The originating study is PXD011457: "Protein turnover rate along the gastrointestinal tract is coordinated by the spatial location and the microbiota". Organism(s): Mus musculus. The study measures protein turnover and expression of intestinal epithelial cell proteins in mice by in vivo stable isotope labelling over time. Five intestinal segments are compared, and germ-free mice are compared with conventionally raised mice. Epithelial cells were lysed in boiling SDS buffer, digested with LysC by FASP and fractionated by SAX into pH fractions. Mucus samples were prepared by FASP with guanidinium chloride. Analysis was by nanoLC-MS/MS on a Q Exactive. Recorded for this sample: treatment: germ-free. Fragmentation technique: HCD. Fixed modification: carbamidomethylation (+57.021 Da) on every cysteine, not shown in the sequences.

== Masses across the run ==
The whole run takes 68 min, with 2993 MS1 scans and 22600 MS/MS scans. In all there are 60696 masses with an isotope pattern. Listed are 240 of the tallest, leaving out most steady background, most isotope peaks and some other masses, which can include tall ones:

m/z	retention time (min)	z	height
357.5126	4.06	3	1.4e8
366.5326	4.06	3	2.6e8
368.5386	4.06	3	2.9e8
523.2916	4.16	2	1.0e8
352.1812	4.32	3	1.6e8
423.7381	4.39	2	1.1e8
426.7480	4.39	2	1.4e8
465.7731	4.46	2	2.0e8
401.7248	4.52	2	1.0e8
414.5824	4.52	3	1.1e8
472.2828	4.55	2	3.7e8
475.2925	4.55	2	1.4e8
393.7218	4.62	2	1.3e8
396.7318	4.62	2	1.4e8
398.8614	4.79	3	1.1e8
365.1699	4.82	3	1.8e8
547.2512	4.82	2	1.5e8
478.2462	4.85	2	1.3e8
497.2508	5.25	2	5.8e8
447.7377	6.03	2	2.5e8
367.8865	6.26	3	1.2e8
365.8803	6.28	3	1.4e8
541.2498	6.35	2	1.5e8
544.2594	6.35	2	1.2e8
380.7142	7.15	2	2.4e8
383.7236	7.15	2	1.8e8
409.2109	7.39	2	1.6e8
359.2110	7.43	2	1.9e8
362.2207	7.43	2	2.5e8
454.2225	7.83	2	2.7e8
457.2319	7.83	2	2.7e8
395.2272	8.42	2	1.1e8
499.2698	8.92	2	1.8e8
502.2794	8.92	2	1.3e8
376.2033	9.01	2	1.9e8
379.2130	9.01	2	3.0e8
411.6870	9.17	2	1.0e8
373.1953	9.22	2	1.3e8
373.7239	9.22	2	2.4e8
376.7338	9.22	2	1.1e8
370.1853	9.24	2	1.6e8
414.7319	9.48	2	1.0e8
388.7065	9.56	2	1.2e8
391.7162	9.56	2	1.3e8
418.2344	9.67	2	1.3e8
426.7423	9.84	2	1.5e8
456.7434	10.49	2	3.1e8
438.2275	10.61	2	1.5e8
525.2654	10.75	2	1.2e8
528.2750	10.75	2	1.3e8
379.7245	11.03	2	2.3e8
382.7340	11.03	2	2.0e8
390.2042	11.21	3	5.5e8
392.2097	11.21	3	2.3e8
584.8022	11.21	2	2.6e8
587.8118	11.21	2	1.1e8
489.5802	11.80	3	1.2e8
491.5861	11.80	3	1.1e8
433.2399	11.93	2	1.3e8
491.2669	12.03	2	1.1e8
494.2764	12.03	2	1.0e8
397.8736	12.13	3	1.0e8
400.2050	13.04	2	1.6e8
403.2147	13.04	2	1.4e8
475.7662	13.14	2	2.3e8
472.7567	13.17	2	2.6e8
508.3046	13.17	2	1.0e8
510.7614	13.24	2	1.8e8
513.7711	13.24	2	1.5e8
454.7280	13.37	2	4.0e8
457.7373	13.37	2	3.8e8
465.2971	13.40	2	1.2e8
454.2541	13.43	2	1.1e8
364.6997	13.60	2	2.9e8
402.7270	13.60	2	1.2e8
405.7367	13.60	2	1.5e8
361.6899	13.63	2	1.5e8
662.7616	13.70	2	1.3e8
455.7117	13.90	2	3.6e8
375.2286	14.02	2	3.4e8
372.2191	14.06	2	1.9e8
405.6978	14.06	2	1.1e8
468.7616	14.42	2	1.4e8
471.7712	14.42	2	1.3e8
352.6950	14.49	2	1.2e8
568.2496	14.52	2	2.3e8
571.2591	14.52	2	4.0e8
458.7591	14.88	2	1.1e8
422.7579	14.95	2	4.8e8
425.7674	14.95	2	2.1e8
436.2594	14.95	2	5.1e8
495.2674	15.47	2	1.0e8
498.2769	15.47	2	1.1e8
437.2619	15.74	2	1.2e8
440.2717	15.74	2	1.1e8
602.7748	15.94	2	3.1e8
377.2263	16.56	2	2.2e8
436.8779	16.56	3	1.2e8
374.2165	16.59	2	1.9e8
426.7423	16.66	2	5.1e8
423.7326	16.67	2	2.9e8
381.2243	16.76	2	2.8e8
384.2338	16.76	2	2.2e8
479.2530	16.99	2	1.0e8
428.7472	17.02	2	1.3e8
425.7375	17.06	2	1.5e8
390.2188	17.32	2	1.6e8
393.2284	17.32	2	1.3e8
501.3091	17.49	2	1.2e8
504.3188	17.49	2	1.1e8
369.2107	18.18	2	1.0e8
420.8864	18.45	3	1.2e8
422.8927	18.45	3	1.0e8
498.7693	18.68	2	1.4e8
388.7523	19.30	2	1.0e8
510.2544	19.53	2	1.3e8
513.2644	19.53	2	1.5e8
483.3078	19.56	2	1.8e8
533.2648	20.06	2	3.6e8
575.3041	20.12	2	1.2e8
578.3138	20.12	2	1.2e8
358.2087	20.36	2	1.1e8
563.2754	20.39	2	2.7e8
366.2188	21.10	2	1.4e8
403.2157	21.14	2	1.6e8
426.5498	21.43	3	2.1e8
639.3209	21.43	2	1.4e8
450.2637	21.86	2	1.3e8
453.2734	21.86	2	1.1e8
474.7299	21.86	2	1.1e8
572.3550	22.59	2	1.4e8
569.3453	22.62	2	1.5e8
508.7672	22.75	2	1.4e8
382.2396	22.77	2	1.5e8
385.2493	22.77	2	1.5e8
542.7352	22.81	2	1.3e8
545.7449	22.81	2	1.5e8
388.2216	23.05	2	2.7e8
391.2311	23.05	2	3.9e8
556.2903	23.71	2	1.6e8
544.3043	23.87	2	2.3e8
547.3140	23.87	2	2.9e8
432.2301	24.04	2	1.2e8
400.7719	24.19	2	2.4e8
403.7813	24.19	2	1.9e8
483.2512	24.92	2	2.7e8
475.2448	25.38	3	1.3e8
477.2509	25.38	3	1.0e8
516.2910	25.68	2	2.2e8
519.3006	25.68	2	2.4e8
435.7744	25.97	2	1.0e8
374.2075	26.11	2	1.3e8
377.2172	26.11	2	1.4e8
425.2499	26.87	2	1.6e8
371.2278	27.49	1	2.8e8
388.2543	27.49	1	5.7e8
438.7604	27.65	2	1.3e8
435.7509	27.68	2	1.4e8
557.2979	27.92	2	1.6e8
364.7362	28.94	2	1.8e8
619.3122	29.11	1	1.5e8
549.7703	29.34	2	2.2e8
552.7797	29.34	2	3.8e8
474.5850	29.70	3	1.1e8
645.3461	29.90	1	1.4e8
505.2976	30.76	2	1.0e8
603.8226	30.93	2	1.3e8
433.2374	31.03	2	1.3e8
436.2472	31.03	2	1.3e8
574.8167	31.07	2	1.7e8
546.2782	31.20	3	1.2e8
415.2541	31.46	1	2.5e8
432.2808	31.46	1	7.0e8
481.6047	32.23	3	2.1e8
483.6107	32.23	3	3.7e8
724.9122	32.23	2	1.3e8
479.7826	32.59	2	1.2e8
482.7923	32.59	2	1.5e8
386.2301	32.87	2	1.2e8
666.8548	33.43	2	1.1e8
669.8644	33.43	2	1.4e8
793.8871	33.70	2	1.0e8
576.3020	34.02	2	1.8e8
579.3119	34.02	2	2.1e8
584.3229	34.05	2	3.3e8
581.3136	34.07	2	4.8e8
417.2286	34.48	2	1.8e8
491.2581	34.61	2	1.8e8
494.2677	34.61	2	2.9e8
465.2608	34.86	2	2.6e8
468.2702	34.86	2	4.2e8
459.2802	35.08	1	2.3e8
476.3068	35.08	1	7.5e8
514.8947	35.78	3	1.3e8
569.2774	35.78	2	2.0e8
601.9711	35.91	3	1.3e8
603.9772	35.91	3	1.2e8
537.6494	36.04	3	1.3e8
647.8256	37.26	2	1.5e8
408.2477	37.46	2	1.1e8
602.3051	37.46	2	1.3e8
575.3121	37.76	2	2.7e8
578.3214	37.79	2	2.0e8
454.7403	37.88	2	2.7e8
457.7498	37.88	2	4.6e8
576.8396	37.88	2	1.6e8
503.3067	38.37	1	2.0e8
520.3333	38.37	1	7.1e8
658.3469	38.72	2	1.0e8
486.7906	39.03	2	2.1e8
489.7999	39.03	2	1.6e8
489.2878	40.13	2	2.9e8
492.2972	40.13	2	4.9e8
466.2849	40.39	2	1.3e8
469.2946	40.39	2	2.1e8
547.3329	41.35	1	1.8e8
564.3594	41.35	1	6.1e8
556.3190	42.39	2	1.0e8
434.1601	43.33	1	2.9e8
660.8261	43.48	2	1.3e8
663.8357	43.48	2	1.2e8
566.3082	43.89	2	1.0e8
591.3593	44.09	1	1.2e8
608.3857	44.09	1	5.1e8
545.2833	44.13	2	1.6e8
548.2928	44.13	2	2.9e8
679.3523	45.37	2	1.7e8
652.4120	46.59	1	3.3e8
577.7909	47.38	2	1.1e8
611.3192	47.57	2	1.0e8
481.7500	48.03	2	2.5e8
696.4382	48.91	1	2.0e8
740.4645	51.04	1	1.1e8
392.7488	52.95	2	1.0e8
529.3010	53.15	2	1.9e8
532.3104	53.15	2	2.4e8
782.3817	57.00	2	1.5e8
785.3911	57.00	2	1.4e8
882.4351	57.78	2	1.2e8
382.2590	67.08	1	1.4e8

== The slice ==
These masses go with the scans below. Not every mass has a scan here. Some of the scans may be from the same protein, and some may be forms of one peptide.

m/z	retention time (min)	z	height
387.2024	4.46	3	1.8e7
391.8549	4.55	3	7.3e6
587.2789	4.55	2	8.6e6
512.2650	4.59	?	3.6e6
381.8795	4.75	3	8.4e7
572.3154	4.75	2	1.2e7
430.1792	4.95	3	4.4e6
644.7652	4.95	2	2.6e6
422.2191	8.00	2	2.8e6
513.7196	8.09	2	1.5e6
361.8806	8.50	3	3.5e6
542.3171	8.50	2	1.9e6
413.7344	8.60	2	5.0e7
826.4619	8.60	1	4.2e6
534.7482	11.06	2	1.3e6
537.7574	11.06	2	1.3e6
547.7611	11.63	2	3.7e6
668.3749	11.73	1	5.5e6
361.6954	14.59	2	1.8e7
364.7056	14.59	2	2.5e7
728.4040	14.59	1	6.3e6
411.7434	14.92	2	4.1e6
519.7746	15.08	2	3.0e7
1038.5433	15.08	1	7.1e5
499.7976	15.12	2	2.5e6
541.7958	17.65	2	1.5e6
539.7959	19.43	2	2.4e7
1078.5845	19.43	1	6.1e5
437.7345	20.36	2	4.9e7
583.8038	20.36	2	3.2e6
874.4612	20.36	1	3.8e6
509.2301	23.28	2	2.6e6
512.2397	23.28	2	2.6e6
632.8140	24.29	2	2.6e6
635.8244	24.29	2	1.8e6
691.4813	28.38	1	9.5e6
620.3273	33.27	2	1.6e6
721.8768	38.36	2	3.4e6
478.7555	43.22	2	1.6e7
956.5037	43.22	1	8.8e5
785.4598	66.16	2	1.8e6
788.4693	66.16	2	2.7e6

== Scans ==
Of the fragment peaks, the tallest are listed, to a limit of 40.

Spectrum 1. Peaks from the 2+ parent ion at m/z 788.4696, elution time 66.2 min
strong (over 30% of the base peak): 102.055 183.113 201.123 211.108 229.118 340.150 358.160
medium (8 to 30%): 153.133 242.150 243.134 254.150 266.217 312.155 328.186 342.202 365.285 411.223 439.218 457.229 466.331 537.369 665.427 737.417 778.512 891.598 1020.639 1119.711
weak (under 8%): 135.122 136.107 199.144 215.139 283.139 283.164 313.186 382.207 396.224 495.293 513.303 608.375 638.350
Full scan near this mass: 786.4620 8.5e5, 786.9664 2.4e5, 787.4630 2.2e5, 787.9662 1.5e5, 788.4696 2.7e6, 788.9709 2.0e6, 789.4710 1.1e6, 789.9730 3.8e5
ID: EVEVVEIIQATVIK[Label:13C(6)] [near certain]
Peak identities: 102.055: a1; 135.122: y1-H2O; 136.107: y1-NH3; 153.133: y1; 199.144: internal VV; 201.123: a2; 211.108: b2-H2O; 215.139: internal EI-CO; 229.118: b2; 242.150: internal IQ; 243.134: internal EI; 266.217: y2; 313.186: internal IQA; 328.186: internal VEV; 340.150: b3-H2O; 342.202: internal VEI; 358.160: b3; 365.285: y3; 439.218: b4-H2O; 457.229: b4; 466.331: y4; 537.369: y5; 665.427: y6; 778.512: y7; 891.598: y8; 1020.639: y9; 1119.711: y10

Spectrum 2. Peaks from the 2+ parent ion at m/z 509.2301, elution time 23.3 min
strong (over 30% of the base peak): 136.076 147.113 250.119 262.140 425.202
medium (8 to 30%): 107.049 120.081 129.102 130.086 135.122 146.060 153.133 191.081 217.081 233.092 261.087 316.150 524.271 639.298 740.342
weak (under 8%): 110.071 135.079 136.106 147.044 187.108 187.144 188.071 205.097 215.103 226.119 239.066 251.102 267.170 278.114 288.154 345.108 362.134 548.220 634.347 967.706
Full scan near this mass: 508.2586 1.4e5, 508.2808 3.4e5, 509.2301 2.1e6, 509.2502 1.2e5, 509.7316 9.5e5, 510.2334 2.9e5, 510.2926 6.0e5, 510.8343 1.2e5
ID: NYTDVYDK [near certain]
Peak identities: 129.102: y1-H2O; 130.086: y1-NH3; 136.076: imm Y; 147.113: y1; 187.108: internal DV-CO; 215.103: internal DV; 217.081: internal TD; 250.119: a2; 261.087: b2-NH3; 262.140: y2; 278.114: b2; 316.150: internal TDV; 362.134: b3-NH3; 425.202: y3; 524.271: y4; 639.298: y5; 740.342: y6

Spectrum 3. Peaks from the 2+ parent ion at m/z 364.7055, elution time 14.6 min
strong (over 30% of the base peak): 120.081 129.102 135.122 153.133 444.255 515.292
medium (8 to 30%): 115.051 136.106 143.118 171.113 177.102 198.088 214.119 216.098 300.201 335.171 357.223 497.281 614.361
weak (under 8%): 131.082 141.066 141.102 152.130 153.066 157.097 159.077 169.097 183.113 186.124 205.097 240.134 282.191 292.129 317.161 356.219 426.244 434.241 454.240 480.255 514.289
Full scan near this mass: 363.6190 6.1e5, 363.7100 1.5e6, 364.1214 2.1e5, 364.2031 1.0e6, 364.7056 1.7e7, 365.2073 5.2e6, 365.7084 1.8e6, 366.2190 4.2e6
ID: GGVASGFK[Label:13C(6)] [near certain]
Peak identities: 115.051: b2; 120.081: imm F; 129.102: internal GV-CO; 131.082: internal AS-CO; 135.122: y1-H2O; 136.106: y1-NH3; 141.066: internal AS-H2O; 143.118: internal VA-CO; 153.133: y1; 157.097: internal GV; 159.077: internal AS; 171.113: internal VA; 177.102: internal GF-CO; 186.124: a3; 198.088: internal ASG-H2O; 205.097: internal GF; 214.119: b3; 216.098: internal ASG; 282.191: y2-H2O; 292.129: internal SGF; 300.201: y2; 357.223: y3; 426.244: y4-H2O; 444.255: y4; 497.281: y5-H2O; 515.292: y5; 614.361: y6

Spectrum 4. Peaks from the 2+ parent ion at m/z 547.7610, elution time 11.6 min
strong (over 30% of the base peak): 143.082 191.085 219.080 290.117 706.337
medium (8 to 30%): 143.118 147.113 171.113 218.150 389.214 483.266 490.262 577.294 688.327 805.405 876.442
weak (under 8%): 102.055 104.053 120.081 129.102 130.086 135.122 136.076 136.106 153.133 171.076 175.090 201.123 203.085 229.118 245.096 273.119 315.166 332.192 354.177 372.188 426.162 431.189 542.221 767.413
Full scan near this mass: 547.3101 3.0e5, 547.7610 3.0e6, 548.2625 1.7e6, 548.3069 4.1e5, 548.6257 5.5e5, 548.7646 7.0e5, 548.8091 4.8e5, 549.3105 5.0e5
ID: SMAVESTGNAK [near certain]
Peak identities: 102.055: imm E; 104.053: imm M; 129.102: y1-H2O; 130.086: y1-NH3; 143.118: internal AV-CO; 147.113: y1; 171.113: internal AV; 175.090: internal MA-CO; 191.085: a2; 201.123: y2-NH3; 203.085: internal MA; 218.150: y2; 219.080: b2; 229.118: internal VE; 273.119: internal TGN; 290.117: b3; 315.166: y3-NH3; 332.192: y3; 372.188: y4-NH3; 389.214: y4; 490.262: y5; 577.294: y6; 688.327: y7-H2O; 706.337: y7; 805.405: y8; 876.442: y9

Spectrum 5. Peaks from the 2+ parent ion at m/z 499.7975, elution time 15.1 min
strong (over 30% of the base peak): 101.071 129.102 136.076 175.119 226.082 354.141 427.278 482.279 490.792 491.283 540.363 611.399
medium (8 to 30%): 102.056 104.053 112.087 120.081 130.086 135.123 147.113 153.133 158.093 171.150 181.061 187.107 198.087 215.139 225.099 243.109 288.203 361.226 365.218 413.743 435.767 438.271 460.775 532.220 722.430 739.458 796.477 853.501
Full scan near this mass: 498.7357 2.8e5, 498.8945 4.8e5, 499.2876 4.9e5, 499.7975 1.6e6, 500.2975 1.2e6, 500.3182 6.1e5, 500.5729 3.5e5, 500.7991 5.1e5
ID: QNQALRLR [very likely]
Peak identities: 101.071: a1; 112.087: imm R-NH3; 158.093: y1-NH3; 175.119: y1; 225.099: b2-H2O; 226.082: b2-NH3; 243.109: b2; 288.203: y2; 354.141: b3-NH3; 427.278: y3-NH3; 435.767: y7^2; 490.792: precursor-H2O^2; 491.283: precursor-NH3^2; 540.363: y4-NH3; 611.399: y5-NH3; 739.458: y6-NH3; 853.501: y7-NH3

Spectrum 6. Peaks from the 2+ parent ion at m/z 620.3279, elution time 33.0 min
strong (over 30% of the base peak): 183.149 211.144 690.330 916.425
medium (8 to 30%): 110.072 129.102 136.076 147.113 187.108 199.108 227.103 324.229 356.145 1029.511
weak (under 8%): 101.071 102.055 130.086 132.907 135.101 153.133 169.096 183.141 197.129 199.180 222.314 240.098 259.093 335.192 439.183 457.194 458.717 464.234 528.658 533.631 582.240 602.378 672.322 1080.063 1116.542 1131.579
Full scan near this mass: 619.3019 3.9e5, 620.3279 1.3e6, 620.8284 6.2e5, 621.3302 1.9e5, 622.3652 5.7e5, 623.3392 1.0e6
ID: PLLPEPEETSK [near certain]
Peak identities: 102.055: imm E; 129.102: y1-H2O; 130.086: y1-NH3; 147.113: y1; 183.149: a2; 199.108: internal PE-CO; 211.144: b2; 227.103: internal PE; 259.093: internal EE; 324.229: b3; 335.192: y3; 356.145: internal EPE; 457.194: internal PEET; 458.717: y8^2; 464.234: y4; 582.240: internal PEPEE; 672.322: y6-H2O; 690.330: y6; 916.425: y8; 1029.511: y9

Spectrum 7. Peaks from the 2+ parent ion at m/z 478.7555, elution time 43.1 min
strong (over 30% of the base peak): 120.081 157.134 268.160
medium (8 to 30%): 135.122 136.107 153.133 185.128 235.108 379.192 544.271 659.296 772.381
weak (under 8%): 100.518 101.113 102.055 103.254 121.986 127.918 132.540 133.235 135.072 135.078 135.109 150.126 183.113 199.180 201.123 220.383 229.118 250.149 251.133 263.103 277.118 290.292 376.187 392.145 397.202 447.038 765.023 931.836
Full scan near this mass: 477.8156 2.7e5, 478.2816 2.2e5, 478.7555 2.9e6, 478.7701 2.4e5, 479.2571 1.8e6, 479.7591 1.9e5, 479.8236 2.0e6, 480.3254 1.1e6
ID: ALLDFEDK[Label:13C(6)] [near certain]
Peak identities: 102.055: imm E; 120.081: imm F; 135.122: y1-H2O; 136.107: y1-NH3; 153.133: y1; 157.134: a2; 185.128: b2; 201.123: internal LD-CO; 229.118: internal LD; 235.108: internal DF-CO; 250.149: y2-H2O; 251.133: y2-NH3; 263.103: internal DF; 268.160: y2; 277.118: internal FE; 376.187: internal LDF; 379.192: y3-H2O; 392.145: internal DFE; 397.202: y3; 544.271: y4; 659.296: y5; 772.381: y6

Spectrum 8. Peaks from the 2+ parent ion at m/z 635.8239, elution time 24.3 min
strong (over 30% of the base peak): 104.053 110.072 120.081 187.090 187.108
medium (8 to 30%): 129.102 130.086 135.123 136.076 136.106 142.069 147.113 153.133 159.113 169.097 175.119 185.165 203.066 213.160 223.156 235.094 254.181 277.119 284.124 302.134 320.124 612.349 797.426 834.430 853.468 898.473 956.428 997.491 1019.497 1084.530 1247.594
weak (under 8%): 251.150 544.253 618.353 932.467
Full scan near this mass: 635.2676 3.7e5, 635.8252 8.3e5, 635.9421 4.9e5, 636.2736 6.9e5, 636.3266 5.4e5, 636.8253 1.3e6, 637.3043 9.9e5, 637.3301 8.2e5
ID: VSDATGQMNLTK[Label:13C(6)] [near certain]
Peak identities: 104.053: imm M; 135.123: y1-H2O; 136.106: y1-NH3; 153.133: y1; 159.113: a2; 169.097: b2-H2O; 187.108: b2; 203.066: internal SD; 254.181: y2; 284.124: b3-H2O; 302.134: b3; 612.349: y5; 797.426: y7; 898.473: y8; 1084.530: y10

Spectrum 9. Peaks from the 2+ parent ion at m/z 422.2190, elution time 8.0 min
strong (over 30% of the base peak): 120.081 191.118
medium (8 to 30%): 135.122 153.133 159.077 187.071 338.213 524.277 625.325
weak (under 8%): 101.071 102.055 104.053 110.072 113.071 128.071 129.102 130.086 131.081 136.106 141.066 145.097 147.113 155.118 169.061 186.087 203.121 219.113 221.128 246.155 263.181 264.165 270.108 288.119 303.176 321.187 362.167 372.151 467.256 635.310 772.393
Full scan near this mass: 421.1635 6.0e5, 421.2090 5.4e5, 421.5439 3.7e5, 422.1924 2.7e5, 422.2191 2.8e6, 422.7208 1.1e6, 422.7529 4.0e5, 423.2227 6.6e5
ID: AFTGEGQK[Label:13C(6)] [near certain]
Peak identities: 101.071: imm Q; 102.055: imm E; 120.081: imm F; 131.081: internal TG-CO; 135.122: y1-H2O; 136.106: y1-NH3; 141.066: internal TG-H2O; 153.133: y1; 159.077: internal TG; 169.061: internal GE-H2O; 186.087: internal GQ; 187.071: internal GE; 191.118: a2; 219.113: b2; 263.181: y2-H2O; 264.165: y2-NH3; 270.108: internal TGE-H2O; 288.119: internal TGE; 321.187: y3-NH3; 338.213: y3; 372.151: internal GEGQ; 467.256: y4; 524.277: y5; 625.325: y6; 772.393: y7

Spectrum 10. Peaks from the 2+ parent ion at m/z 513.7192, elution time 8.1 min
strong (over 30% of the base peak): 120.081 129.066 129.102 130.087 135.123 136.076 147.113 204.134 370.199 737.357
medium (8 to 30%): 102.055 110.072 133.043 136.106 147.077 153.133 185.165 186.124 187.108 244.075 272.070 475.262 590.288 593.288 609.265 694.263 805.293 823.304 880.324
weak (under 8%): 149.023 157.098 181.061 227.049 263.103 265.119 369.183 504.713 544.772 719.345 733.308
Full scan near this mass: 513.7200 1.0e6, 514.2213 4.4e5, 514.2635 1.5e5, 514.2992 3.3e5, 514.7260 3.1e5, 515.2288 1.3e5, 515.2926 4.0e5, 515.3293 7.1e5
ID: ECFDRDGK [near certain]
Peak identities: 102.055: a1; 120.081: imm F; 129.102: y1-H2O; 130.087: y1-NH3; 133.043: imm C(cam); 147.113: y1; 186.124: y2-H2O; 187.108: y2-NH3; 204.134: y2; 263.103: internal FD; 272.070: b2-H2O; 369.183: y6^2; 475.262: y4; 504.713: precursor-H2O^2; 590.288: y5; 719.345: y6-H2O; 737.357: y6; 805.293: b6-H2O; 823.304: b6; 880.324: b7

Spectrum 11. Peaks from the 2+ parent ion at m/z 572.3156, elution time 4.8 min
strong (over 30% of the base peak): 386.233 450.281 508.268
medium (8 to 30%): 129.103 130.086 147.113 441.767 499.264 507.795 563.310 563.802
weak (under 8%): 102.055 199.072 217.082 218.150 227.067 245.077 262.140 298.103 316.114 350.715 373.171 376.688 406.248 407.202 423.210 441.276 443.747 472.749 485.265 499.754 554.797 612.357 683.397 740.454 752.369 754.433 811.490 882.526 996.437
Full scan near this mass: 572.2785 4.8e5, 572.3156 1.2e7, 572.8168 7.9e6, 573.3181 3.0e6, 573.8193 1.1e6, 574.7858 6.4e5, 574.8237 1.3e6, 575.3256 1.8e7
ID: EDAANRRLAK [near certain]
Peak identities: 102.055: a1; 129.103: y1-H2O; 130.086: y1-NH3; 147.113: y1; 217.082: a2; 218.150: y2; 227.067: b2-H2O; 245.077: b2; 298.103: b3-H2O; 316.114: b3; 406.248: y7-NH3^2; 407.202: b7^2; 441.767: y8-NH3^2; 450.281: y8^2; 499.264: b9^2; 507.795: y9^2; 563.310: precursor-H2O^2; 563.802: precursor-NH3^2; 740.454: y6-NH3; 811.490: y7-NH3; 882.526: y8-NH3

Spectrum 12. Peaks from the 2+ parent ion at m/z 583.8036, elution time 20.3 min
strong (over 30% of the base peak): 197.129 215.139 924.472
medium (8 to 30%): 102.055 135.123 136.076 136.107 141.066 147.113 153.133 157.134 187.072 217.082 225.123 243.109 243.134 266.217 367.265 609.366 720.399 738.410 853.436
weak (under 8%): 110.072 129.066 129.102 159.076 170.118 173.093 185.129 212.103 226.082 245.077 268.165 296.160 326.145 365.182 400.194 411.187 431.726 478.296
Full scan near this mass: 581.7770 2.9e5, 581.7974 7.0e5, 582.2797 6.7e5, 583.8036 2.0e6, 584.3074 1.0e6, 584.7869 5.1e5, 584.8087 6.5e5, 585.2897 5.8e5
ID: ELADENQTLK[Label:13C(6)] [near certain]
Peak identities: 102.055: a1; 135.123: y1-H2O; 136.107: y1-NH3; 153.133: y1; 157.134: internal LA-CO; 159.076: internal AD-CO; 185.129: internal LA; 187.072: internal AD; 215.139: a2; 217.082: internal DE-CO; 225.123: b2-H2O; 243.109: internal NQ; 243.134: b2; 245.077: internal DE; 266.217: y2; 296.160: b3-H2O; 367.265: y3; 411.187: b4-H2O; 478.296: y4-NH3; 609.366: y5; 720.399: y6-H2O; 738.410: y6; 853.436: y7; 924.472: y8

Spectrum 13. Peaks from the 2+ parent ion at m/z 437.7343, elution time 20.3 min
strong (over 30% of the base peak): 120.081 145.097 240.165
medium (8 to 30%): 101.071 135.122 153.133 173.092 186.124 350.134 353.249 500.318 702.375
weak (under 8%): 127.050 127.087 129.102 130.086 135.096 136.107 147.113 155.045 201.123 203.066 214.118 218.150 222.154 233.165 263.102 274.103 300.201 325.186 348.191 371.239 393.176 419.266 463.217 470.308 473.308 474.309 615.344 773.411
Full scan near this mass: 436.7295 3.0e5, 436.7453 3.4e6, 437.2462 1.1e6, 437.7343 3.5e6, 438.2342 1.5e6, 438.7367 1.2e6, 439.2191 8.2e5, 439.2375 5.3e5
ID: TASDFISK[Label:13C(6)] [near certain]
Peak identities: 120.081: imm F; 135.122: y1-H2O; 136.107: y1-NH3; 145.097: a2; 153.133: y1; 173.092: b2; 201.123: internal IS; 203.066: internal SD; 222.154: y2-H2O; 240.165: y2; 263.102: internal DF; 274.103: internal ASD; 348.191: internal FIS; 350.134: internal SDF; 353.249: y3; 463.217: internal SDFI; 500.318: y4; 615.344: y5; 702.375: y6; 773.411: y7

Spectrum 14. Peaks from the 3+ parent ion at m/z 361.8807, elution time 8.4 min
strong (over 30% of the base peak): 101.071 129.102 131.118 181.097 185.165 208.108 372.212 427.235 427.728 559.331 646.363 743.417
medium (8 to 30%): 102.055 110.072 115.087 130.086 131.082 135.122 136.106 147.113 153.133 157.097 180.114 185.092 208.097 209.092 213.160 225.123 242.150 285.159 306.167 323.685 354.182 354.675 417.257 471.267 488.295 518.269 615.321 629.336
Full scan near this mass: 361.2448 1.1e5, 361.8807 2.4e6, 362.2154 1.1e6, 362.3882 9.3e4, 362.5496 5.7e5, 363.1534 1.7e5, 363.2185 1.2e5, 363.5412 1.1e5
ID: VLQPSAARNK [near certain]
Peak identities: 101.071: imm Q; 129.102: y1-H2O; 130.086: y1-NH3; 131.082: y2^2; 147.113: y1; 157.097: internal PS-CO; 185.092: internal PS; 185.165: a2; 213.160: b2; 242.150: internal LQ; 323.685: y6^2; 372.212: y7^2; 417.257: y3; 427.235: y8-H2O^2; 427.728: y8-NH3^2; 471.267: y4-NH3; 488.295: y4; 559.331: y5; 629.336: y6-NH3; 646.363: y6; 743.417: y7

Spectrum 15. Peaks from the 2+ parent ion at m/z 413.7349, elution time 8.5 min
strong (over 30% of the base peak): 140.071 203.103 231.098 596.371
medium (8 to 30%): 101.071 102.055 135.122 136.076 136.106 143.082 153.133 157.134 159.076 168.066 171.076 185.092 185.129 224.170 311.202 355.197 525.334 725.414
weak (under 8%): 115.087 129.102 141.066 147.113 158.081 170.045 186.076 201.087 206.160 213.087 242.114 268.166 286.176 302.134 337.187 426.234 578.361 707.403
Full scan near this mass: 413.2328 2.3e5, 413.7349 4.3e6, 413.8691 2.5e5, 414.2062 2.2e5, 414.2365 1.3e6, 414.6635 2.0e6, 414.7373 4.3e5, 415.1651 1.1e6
ID: TEALTSAK[Label:13C(6)] [near certain]
Peak identities: 102.055: imm E; 135.122: y1-H2O; 136.106: y1-NH3; 141.066: internal SA-H2O; 153.133: y1; 157.134: internal AL-CO; 159.076: internal SA; 185.129: internal AL; 201.087: internal EA; 203.103: a2; 206.160: y2-H2O; 213.087: b2-H2O; 224.170: y2; 231.098: b2; 268.166: internal ALT-H2O; 286.176: internal ALT; 302.134: b3; 311.202: y3; 525.334: y5; 578.361: y6-H2O; 596.371: y6; 707.403: y7-H2O; 725.414: y7

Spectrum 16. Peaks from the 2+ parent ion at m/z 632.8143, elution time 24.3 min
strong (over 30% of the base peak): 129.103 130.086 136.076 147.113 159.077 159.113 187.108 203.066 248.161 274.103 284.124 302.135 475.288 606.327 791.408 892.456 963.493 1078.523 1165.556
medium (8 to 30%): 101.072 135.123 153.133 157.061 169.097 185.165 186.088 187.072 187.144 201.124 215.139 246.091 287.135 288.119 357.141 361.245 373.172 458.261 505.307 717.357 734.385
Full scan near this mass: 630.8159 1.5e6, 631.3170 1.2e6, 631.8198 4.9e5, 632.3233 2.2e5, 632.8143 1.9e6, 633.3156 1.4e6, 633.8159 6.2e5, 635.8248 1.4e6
Compared with scan 8, this peptide measures about 6.02 Da lighter. Recurring here: that scan's b2 and b3. Moved by the same mass: scan 8's y1 to 147.113, y2 to 248.161, y5 to 606.327, y7 to 791.408, y8 to 892.456.
ID: VSDATGQMNLTK [near certain]
Peak identities: 101.072: imm Q; 129.103: y1-H2O; 130.086: y1-NH3; 147.113: y1; 159.077: internal TG; 159.113: a2; 169.097: b2-H2O; 186.088: internal GQ; 187.072: internal DA; 187.108: b2; 187.144: internal LT-CO; 203.066: internal SD; 215.139: internal LT; 246.091: internal MN; 248.161: y2; 274.103: internal SDA; 284.124: b3-H2O; 287.135: internal TGQ; 288.119: internal DAT; 302.135: b3; 361.245: y3; 373.172: b4; 458.261: y4-NH3; 475.288: y4; 606.327: y5; 717.357: y6-NH3; 734.385: y6; 791.408: y7; 892.456: y8; 963.493: y9; 1078.523: y10; 1165.556: y11

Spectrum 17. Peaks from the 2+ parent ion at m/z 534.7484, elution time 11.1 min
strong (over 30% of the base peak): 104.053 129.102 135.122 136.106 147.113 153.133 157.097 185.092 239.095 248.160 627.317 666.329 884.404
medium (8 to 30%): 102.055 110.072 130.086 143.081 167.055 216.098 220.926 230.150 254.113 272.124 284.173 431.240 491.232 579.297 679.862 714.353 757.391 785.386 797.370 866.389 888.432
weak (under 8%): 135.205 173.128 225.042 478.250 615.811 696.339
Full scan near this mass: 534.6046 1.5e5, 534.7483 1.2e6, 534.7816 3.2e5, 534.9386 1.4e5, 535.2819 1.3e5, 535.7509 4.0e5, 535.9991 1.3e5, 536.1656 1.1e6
ID: SPSMSTTETK [near certain]
Peak identities: 102.055: imm E; 104.053: imm M; 129.102: y1-H2O; 130.086: y1-NH3; 147.113: y1; 157.097: a2; 185.092: b2; 230.150: y2-H2O; 248.160: y2; 254.113: b3-H2O; 272.124: b3; 478.250: y4; 491.232: y9^2; 579.297: y5; 666.329: y6; 797.370: y7; 866.389: y8-H2O; 884.404: y8

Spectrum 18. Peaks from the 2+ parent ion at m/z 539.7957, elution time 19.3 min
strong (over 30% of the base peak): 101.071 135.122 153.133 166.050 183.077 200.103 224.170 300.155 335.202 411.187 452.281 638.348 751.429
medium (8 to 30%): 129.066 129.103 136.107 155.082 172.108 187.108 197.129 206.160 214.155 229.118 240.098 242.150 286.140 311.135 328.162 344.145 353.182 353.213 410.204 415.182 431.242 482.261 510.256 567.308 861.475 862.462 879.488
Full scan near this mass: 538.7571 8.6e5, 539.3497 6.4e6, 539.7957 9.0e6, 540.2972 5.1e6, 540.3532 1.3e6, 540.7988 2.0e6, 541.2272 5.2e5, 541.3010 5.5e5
ID: AQQLADVEAK[Label:13C(6)] [near certain]
Peak identities: 101.071: imm Q; 135.122: y1-H2O; 136.107: y1-NH3; 153.133: y1; 172.108: a2; 183.077: b2-NH3; 200.103: b2; 206.160: y2-H2O; 214.155: internal QL-CO; 224.170: y2; 229.118: internal VE; 242.150: internal QL; 286.140: internal ADV; 300.155: internal LAD; 311.135: b3-NH3; 328.162: b3; 335.202: y3-H2O; 344.145: internal DVE; 353.213: y3; 415.182: internal ADVE; 431.242: y8-H2O^2; 452.281: y4; 567.308: y5; 638.348: y6; 751.429: y7; 861.475: y8-H2O; 862.462: y8-NH3; 879.488: y8

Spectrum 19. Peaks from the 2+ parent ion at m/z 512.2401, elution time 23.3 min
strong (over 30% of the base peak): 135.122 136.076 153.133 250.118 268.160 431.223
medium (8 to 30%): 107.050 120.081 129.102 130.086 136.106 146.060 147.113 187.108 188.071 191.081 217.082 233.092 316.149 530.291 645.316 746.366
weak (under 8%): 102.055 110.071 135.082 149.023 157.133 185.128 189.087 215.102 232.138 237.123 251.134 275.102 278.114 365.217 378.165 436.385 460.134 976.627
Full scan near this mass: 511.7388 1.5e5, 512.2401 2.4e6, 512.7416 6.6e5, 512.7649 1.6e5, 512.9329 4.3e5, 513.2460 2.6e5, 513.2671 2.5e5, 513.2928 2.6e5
Compared with scan 2, the neutral mass is about 6.02 Da heavier. Shared peaks include that scan's b2. Shifted by that mass: scan 2's y1 to 153.133, y2 to 268.160, y3 to 431.223, y4 to 530.291, y5 to 645.316.
ID: NYTDVYDK[Label:13C(6)] [near certain]
Peak identities: 135.122: y1-H2O; 136.076: imm Y; 136.106: y1-NH3; 153.133: y1; 187.108: internal DV-CO; 189.087: internal TD-CO; 215.102: internal DV; 217.082: internal TD; 250.118: a2; 251.134: y2-NH3; 268.160: y2; 278.114: b2; 316.149: internal TDV; 378.165: internal DVY; 431.223: y3; 530.291: y4; 645.316: y5; 746.366: y6

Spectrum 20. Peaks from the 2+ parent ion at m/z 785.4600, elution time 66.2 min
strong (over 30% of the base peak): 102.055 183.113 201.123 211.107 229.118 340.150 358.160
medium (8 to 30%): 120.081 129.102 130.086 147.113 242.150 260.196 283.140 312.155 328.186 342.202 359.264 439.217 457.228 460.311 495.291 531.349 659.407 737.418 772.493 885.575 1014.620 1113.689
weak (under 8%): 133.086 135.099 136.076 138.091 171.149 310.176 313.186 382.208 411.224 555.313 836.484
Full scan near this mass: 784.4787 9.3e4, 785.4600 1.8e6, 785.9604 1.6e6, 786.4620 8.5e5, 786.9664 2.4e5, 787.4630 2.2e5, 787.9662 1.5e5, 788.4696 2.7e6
Relative to scan 1, the neutral mass is about 6.02 Da lighter. The peaks in common include that scan's b2, b3 and b4. Moved by the same mass: that scan's y1 to 147.113, y2 to 260.196, y3 to 359.264, y4 to 460.311, y5 to 531.349.
ID: EVEVVEIIQATVIK [near certain]
Peak identities: 102.055: a1; 129.102: y1-H2O; 130.086: y1-NH3; 147.113: y1; 201.123: a2; 211.107: b2-H2O; 229.118: b2; 242.150: internal IQ; 260.196: y2; 310.176: internal VEV-H2O; 313.186: internal IQA; 328.186: internal VEV; 340.150: b3-H2O; 342.202: internal VEI; 358.160: b3; 359.264: y3; 439.217: b4-H2O; 457.228: b4; 460.311: y4; 531.349: y5; 659.407: y6; 772.493: y7; 885.575: y8; 1014.620: y9; 1113.689: y10

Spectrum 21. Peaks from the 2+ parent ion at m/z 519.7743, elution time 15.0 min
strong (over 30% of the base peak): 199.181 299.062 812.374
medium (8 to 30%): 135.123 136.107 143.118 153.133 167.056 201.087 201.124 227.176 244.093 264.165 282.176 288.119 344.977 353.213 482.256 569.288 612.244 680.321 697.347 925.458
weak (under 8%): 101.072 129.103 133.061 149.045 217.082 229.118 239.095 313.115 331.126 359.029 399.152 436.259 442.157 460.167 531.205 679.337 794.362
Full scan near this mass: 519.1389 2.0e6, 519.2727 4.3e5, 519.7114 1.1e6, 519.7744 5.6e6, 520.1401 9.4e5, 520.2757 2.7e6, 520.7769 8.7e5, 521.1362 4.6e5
ID: ILDQSEAEK[Label:13C(6)] [near certain]
Peak identities: 101.072: imm Q; 135.123: y1-H2O; 136.107: y1-NH3; 153.133: y1; 199.181: a2; 201.087: internal EA; 201.124: internal LD-CO; 217.082: internal SE; 227.176: b2; 229.118: internal LD; 244.093: internal DQ; 264.165: y2-H2O; 282.176: y2; 288.119: internal SEA; 313.115: internal DQS-H2O; 331.126: internal DQS; 353.213: y3; 460.167: internal DQSE; 482.256: y4; 569.288: y5; 679.337: y6-H2O; 680.321: y6-NH3; 697.347: y6; 794.362: y7-H2O; 812.374: y7; 925.458: y8

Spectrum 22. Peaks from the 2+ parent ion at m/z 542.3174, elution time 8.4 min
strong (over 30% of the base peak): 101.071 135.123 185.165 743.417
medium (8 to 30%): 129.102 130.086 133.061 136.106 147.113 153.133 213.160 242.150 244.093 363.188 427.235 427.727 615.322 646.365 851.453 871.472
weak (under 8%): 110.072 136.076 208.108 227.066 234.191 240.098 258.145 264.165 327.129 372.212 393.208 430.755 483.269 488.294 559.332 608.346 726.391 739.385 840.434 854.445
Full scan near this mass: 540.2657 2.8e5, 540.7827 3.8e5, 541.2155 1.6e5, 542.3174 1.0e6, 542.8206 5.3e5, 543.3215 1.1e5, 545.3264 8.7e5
The same neutral mass as scan 14, in a different charge state and at about the same time. Shared peaks include that scan's b2, y1, y4, y5, y6, y7 and y7^2.
ID: VLQPSAARNK [near certain]
Peak identities: 101.071: imm Q; 129.102: y1-H2O; 130.086: y1-NH3; 147.113: y1; 185.165: a2; 213.160: b2; 242.150: internal LQ; 372.212: y7^2; 427.235: y8-H2O^2; 427.727: y8-NH3^2; 483.269: internal PSAAR; 488.294: y4; 559.332: y5; 646.365: y6; 726.391: y7-NH3; 743.417: y7; 854.445: y8-NH3; 871.472: y8

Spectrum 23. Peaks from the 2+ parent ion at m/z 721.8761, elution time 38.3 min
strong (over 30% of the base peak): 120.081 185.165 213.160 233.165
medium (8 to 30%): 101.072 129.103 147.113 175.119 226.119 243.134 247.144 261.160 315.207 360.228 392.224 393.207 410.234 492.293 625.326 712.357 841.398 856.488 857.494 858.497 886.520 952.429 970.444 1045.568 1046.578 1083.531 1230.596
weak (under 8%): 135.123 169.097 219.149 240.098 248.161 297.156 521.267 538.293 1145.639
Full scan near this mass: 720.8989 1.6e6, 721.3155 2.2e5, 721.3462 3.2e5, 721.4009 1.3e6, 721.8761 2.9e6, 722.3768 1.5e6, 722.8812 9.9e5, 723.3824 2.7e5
ID: IVFLEESSQQEK[Label:13C(6)] [near certain]
Peak identities: 101.072: imm Q; 120.081: imm F; 135.123: y1-H2O; 185.165: a2; 213.160: b2; 219.149: internal VF-CO; 233.165: internal FL-CO; 243.134: internal LE; 247.144: internal VF; 261.160: internal FL; 360.228: b3; 392.224: y3-H2O; 393.207: y3-NH3; 410.234: y3; 521.267: y4-NH3; 538.293: y4; 625.326: y5; 712.357: y6; 841.398: y7; 952.429: y8-H2O; 970.444: y8; 1083.531: y9; 1230.596: y10

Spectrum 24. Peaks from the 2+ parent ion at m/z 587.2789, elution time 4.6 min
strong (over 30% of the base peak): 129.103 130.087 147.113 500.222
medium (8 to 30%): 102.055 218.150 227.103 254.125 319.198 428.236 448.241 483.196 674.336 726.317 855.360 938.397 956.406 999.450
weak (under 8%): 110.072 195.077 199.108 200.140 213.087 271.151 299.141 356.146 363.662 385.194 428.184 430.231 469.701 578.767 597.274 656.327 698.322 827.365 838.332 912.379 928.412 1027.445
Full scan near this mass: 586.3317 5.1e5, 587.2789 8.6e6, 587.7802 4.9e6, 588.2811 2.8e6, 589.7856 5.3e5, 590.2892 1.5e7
ID: NRNDPEETAK [near certain]
Peak identities: 102.055: imm E; 129.103: y1-H2O; 130.087: y1-NH3; 147.113: y1; 199.108: internal PE-CO; 200.140: y2-H2O; 213.087: internal DP; 218.150: y2; 227.103: internal PE; 254.125: b2-NH3; 271.151: b2; 299.141: b5^2; 319.198: y3; 356.146: internal PEE; 363.662: b6^2; 385.194: b3; 428.184: b7^2; 430.231: y4-H2O; 448.241: y4; 469.701: b8-H2O^2; 483.196: b4-NH3; 500.222: b4; 578.767: precursor-NH3^2; 597.274: b5; 656.327: y6-H2O; 674.336: y6; 698.322: a6; 726.317: b6; 827.365: a7; 838.332: b7-NH3; 855.360: b7; 928.412: a8; 938.397: b8-H2O; 956.406: b8; 999.450: a9; 1027.445: b9

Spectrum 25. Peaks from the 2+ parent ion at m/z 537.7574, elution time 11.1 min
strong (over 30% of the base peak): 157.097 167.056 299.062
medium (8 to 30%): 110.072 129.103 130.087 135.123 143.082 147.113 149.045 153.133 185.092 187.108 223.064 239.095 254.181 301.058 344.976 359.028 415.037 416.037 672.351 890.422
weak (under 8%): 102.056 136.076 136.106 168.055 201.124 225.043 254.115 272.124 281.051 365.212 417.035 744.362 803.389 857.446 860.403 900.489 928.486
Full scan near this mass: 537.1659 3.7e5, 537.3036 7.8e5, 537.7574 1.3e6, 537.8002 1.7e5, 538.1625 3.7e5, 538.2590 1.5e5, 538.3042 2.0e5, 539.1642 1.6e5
Compared with scan 17, the neutral mass is about 6.02 Da heavier. The peaks in common include scan 17's b2 and b3. Shifted by that mass: that scan's y1 to 153.133, y2 to 254.181, y6 to 672.351, y7 to 803.389, y8 to 890.422.
ID: SPSMSTTETK[Label:13C(6)] [near certain]
Peak identities: 102.056: imm E; 135.123: y1-H2O; 136.106: y1-NH3; 153.133: y1; 157.097: a2; 185.092: b2; 254.115: b3-H2O; 254.181: y2; 272.124: b3; 365.212: y3-H2O; 672.351: y6; 803.389: y7; 890.422: y8

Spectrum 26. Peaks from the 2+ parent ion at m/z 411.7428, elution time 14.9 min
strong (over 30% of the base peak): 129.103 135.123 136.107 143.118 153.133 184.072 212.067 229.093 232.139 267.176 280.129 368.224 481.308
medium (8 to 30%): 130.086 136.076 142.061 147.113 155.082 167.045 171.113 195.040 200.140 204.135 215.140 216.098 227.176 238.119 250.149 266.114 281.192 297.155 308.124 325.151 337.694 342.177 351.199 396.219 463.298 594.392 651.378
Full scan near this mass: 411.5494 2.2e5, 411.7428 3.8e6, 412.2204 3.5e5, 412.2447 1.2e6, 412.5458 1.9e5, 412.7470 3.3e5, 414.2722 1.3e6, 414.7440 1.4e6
ID: NNLLTNK[Label:13C(6)] [near certain]
Peak identities: 135.123: y1-H2O; 136.107: y1-NH3; 153.133: y1; 212.067: b2-NH3; 215.140: internal LT; 216.098: internal TN; 227.176: internal LL; 229.093: b2; 250.149: y2-NH3; 267.176: y2; 325.151: b3-NH3; 342.177: b3; 351.199: y3-NH3; 368.224: y3; 463.298: y4-H2O; 481.308: y4; 594.392: y5

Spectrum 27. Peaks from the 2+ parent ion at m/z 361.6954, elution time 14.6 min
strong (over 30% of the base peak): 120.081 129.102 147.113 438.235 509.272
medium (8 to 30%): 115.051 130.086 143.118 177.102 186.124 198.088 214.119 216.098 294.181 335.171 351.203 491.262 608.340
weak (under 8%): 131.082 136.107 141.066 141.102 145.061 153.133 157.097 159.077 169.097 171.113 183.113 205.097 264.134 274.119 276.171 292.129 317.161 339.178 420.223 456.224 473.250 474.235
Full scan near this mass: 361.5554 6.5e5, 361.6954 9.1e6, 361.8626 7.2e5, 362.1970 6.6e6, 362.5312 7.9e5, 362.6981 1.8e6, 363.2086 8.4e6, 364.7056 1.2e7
Compared with scan 3, the neutral mass is about 6.02 Da lighter. Shared peaks include scan 3's b2 and b3. Shifted by that mass: scan 3's y1 to 147.113, y2 to 294.181, y3 to 351.203, y4 to 438.235, y5 to 509.272.
ID: GGVASGFK [near certain]
Peak identities: 115.051: b2; 120.081: imm F; 129.102: y1-H2O; 130.086: y1-NH3; 131.082: internal AS-CO; 141.066: internal AS-H2O; 143.118: internal VA-CO; 145.061: internal SG; 147.113: y1; 157.097: internal GV; 159.077: internal AS; 171.113: internal VA; 177.102: internal GF-CO; 186.124: a3; 198.088: internal ASG-H2O; 205.097: internal GF; 214.119: b3; 216.098: internal ASG; 274.119: internal SGF-H2O; 276.171: y2-H2O; 292.129: internal SGF; 294.181: y2; 351.203: y3; 420.223: y4-H2O; 438.235: y4; 491.262: y5-H2O; 509.272: y5; 608.340: y6

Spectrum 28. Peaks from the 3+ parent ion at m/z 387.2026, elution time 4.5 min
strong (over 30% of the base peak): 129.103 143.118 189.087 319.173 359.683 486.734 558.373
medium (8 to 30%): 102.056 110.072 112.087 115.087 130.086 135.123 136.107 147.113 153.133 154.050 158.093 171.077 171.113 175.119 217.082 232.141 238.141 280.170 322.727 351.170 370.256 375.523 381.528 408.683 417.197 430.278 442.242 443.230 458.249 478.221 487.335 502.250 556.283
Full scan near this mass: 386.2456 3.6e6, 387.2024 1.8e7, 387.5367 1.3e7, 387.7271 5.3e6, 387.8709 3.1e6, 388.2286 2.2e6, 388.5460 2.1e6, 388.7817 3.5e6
ID: GIRDNERSGR [near certain]
Peak identities: 102.056: imm E; 112.087: imm R-NH3; 143.118: a2; 158.093: y1-NH3; 171.113: b2; 175.119: y1; 232.141: y2; 238.141: y4^2; 319.173: y3; 351.170: y6-NH3^2; 359.683: y6^2; 381.528: precursor-NH3^3; 408.683: y7-NH3^2; 417.197: y7^2; 442.242: b4; 458.249: y4-NH3; 486.734: y8-NH3^2; 556.283: b5

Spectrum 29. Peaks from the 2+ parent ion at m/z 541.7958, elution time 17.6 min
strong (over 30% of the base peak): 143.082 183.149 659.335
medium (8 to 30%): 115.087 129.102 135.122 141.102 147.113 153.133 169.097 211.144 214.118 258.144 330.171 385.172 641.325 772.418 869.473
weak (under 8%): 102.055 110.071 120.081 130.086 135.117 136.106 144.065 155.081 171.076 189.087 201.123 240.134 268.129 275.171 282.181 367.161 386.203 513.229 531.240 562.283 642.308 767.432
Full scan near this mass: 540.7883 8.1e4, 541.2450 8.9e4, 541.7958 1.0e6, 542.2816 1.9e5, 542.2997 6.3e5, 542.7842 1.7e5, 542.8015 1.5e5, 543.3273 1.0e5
ID: AAAPLPGTEQK [near certain]
Peak identities: 102.055: imm E; 115.087: a2; 129.102: y1-H2O; 130.086: y1-NH3; 141.102: internal AP-CO; 143.082: b2; 147.113: y1; 155.081: internal PG; 169.097: internal AP; 183.149: internal PL-CO; 211.144: internal PL; 214.118: b3; 240.134: internal AAP; 258.144: y2-NH3; 275.171: y2; 282.181: internal APL; 330.171: y6^2; 385.172: internal PGTE; 386.203: y3-H2O; 513.229: internal PGTEQ; 562.283: y5; 641.325: y6-H2O; 642.308: y6-NH3; 659.335: y6; 772.418: y7; 869.473: y8

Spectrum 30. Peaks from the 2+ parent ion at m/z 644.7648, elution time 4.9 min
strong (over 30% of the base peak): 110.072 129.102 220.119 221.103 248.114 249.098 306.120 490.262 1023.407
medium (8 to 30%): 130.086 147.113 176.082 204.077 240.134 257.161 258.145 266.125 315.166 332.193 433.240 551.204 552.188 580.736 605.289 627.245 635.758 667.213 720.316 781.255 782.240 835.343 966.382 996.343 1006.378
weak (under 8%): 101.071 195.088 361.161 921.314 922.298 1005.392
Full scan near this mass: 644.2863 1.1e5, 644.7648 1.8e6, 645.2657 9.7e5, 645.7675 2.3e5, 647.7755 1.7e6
ID: QHGMDDDGTGQK [near certain]
Peak identities: 101.071: a1; 110.072: imm H; 129.102: y1-H2O; 130.086: y1-NH3; 147.113: y1; 195.088: internal HG; 248.114: b2-H2O; 249.098: b2-NH3; 257.161: y2-H2O; 258.145: y2-NH3; 266.125: b2; 306.120: b3-NH3; 315.166: y3-NH3; 332.193: y3; 433.240: y4; 490.262: y5; 551.204: b5-H2O; 552.188: b5-NH3; 580.736: y11^2; 605.289: y6; 635.758: precursor-H2O^2; 667.213: b6-NH3; 720.316: y7; 781.255: b7-H2O; 782.240: b7-NH3; 835.343: y8; 966.382: y9; 996.343: b10-H2O; 1005.392: y10-H2O; 1006.378: y10-NH3; 1023.407: y10

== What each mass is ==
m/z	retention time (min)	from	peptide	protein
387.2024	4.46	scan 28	GIRDNERSGR	Gsn
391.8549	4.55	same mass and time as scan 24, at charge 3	NRNDPEETAK	Mvp
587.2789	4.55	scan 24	NRNDPEETAK	Mvp
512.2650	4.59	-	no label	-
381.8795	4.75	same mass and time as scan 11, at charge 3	EDAANRRLAK	Gsn
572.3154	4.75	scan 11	EDAANRRLAK	Gsn
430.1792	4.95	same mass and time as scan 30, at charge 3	QHGMDDDGTGQK	Gsn
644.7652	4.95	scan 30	QHGMDDDGTGQK	Gsn
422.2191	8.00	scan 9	AFTGEGQK[Label:13C(6)]	Nsfl1c
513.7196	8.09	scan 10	ECFDRDGK	Mvp
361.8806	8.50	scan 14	VLQPSAARNK	Mvp
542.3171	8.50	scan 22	VLQPSAARNK	Mvp
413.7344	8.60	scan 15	TEALTSAK[Label:13C(6)]	Gsn
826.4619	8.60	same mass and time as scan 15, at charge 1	TEALTSAK[Label:13C(6)]	Gsn
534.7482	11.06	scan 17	SPSMSTTETK	Cast
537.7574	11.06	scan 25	SPSMSTTETK[Label:13C(6)]	Cast
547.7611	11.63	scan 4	SMAVESTGNAK	Mvp
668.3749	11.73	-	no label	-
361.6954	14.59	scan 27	GGVASGFK	Gsn
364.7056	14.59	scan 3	GGVASGFK[Label:13C(6)]	Gsn
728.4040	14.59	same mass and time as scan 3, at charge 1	GGVASGFK[Label:13C(6)]	Gsn
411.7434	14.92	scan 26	NNLLTNK[Label:13C(6)]	Gda
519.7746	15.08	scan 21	ILDQSEAEK[Label:13C(6)]	Mvp
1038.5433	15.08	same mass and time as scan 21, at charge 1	ILDQSEAEK[Label:13C(6)]	Mvp
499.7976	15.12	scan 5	QNQALRLR	Mvp
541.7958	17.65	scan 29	AAAPLPGTEQK	Cast
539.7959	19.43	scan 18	AQQLADVEAK[Label:13C(6)]	Mvp
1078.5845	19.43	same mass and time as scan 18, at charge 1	AQQLADVEAK[Label:13C(6)]	Mvp
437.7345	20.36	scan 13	TASDFISK[Label:13C(6)]	Gsn
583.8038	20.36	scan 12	ELADENQTLK[Label:13C(6)]	Nsfl1c
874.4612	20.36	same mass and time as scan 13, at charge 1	TASDFISK[Label:13C(6)]	Gsn
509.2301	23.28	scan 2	NYTDVYDK	Gda
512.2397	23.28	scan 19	NYTDVYDK[Label:13C(6)]	Gda
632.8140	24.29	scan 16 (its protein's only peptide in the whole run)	VSDATGQMNLTK	Capg (rests on one peptide)
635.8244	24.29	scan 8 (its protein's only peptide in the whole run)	VSDATGQMNLTK[Label:13C(6)]	Capg (rests on one peptide)
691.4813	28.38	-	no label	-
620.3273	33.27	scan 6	PLLPEPEETSK	Cast
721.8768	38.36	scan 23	IVFLEESSQQEK[Label:13C(6)]	Gda
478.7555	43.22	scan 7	ALLDFEDK[Label:13C(6)]	Mvp
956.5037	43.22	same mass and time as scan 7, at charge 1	ALLDFEDK[Label:13C(6)]	Mvp
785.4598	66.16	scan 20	EVEVVEIIQATVIK	Mvp
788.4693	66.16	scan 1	EVEVVEIIQATVIK[Label:13C(6)]	Mvp

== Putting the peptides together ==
- Scans 1, 4, 5, 7, 10, 14, 18, 20, 21, 22 and 24: 9 peptides of Major vault protein (Mvp, Q9EQK5). These scans cover residues 125-132, 156-177, 181-188, 445-454, 551-560, 693-701, 713-723 and 784-793 of its 861 residues.
- Scans 2, 19, 23 and 26: 3 peptides of Guanine deaminase (Gda, Q9R111). These scans cover residues 42-53 and 260-274 of its 454 residues.
- Scans 3, 11, 13, 15, 27, 28 and 30: 6 peptides of Gelsolin (Gsn, P13020). These scans cover residues 168-175, 244-253, 288-297, 359-366, 434-445 and 719-726 of its 780 residues.
- Scans 6, 17, 25 and 29: 3 peptides of Calpastatin (Cast, P51125). These scans cover residues 81-90, 431-441 and 631-641 of its 788 residues.
- Scans 9 and 12: 2 peptides of NSFL1 cofactor p47 (Nsfl1c, Q9CZ44). These scans cover residues 252-259 and 347-356 of its 370 residues.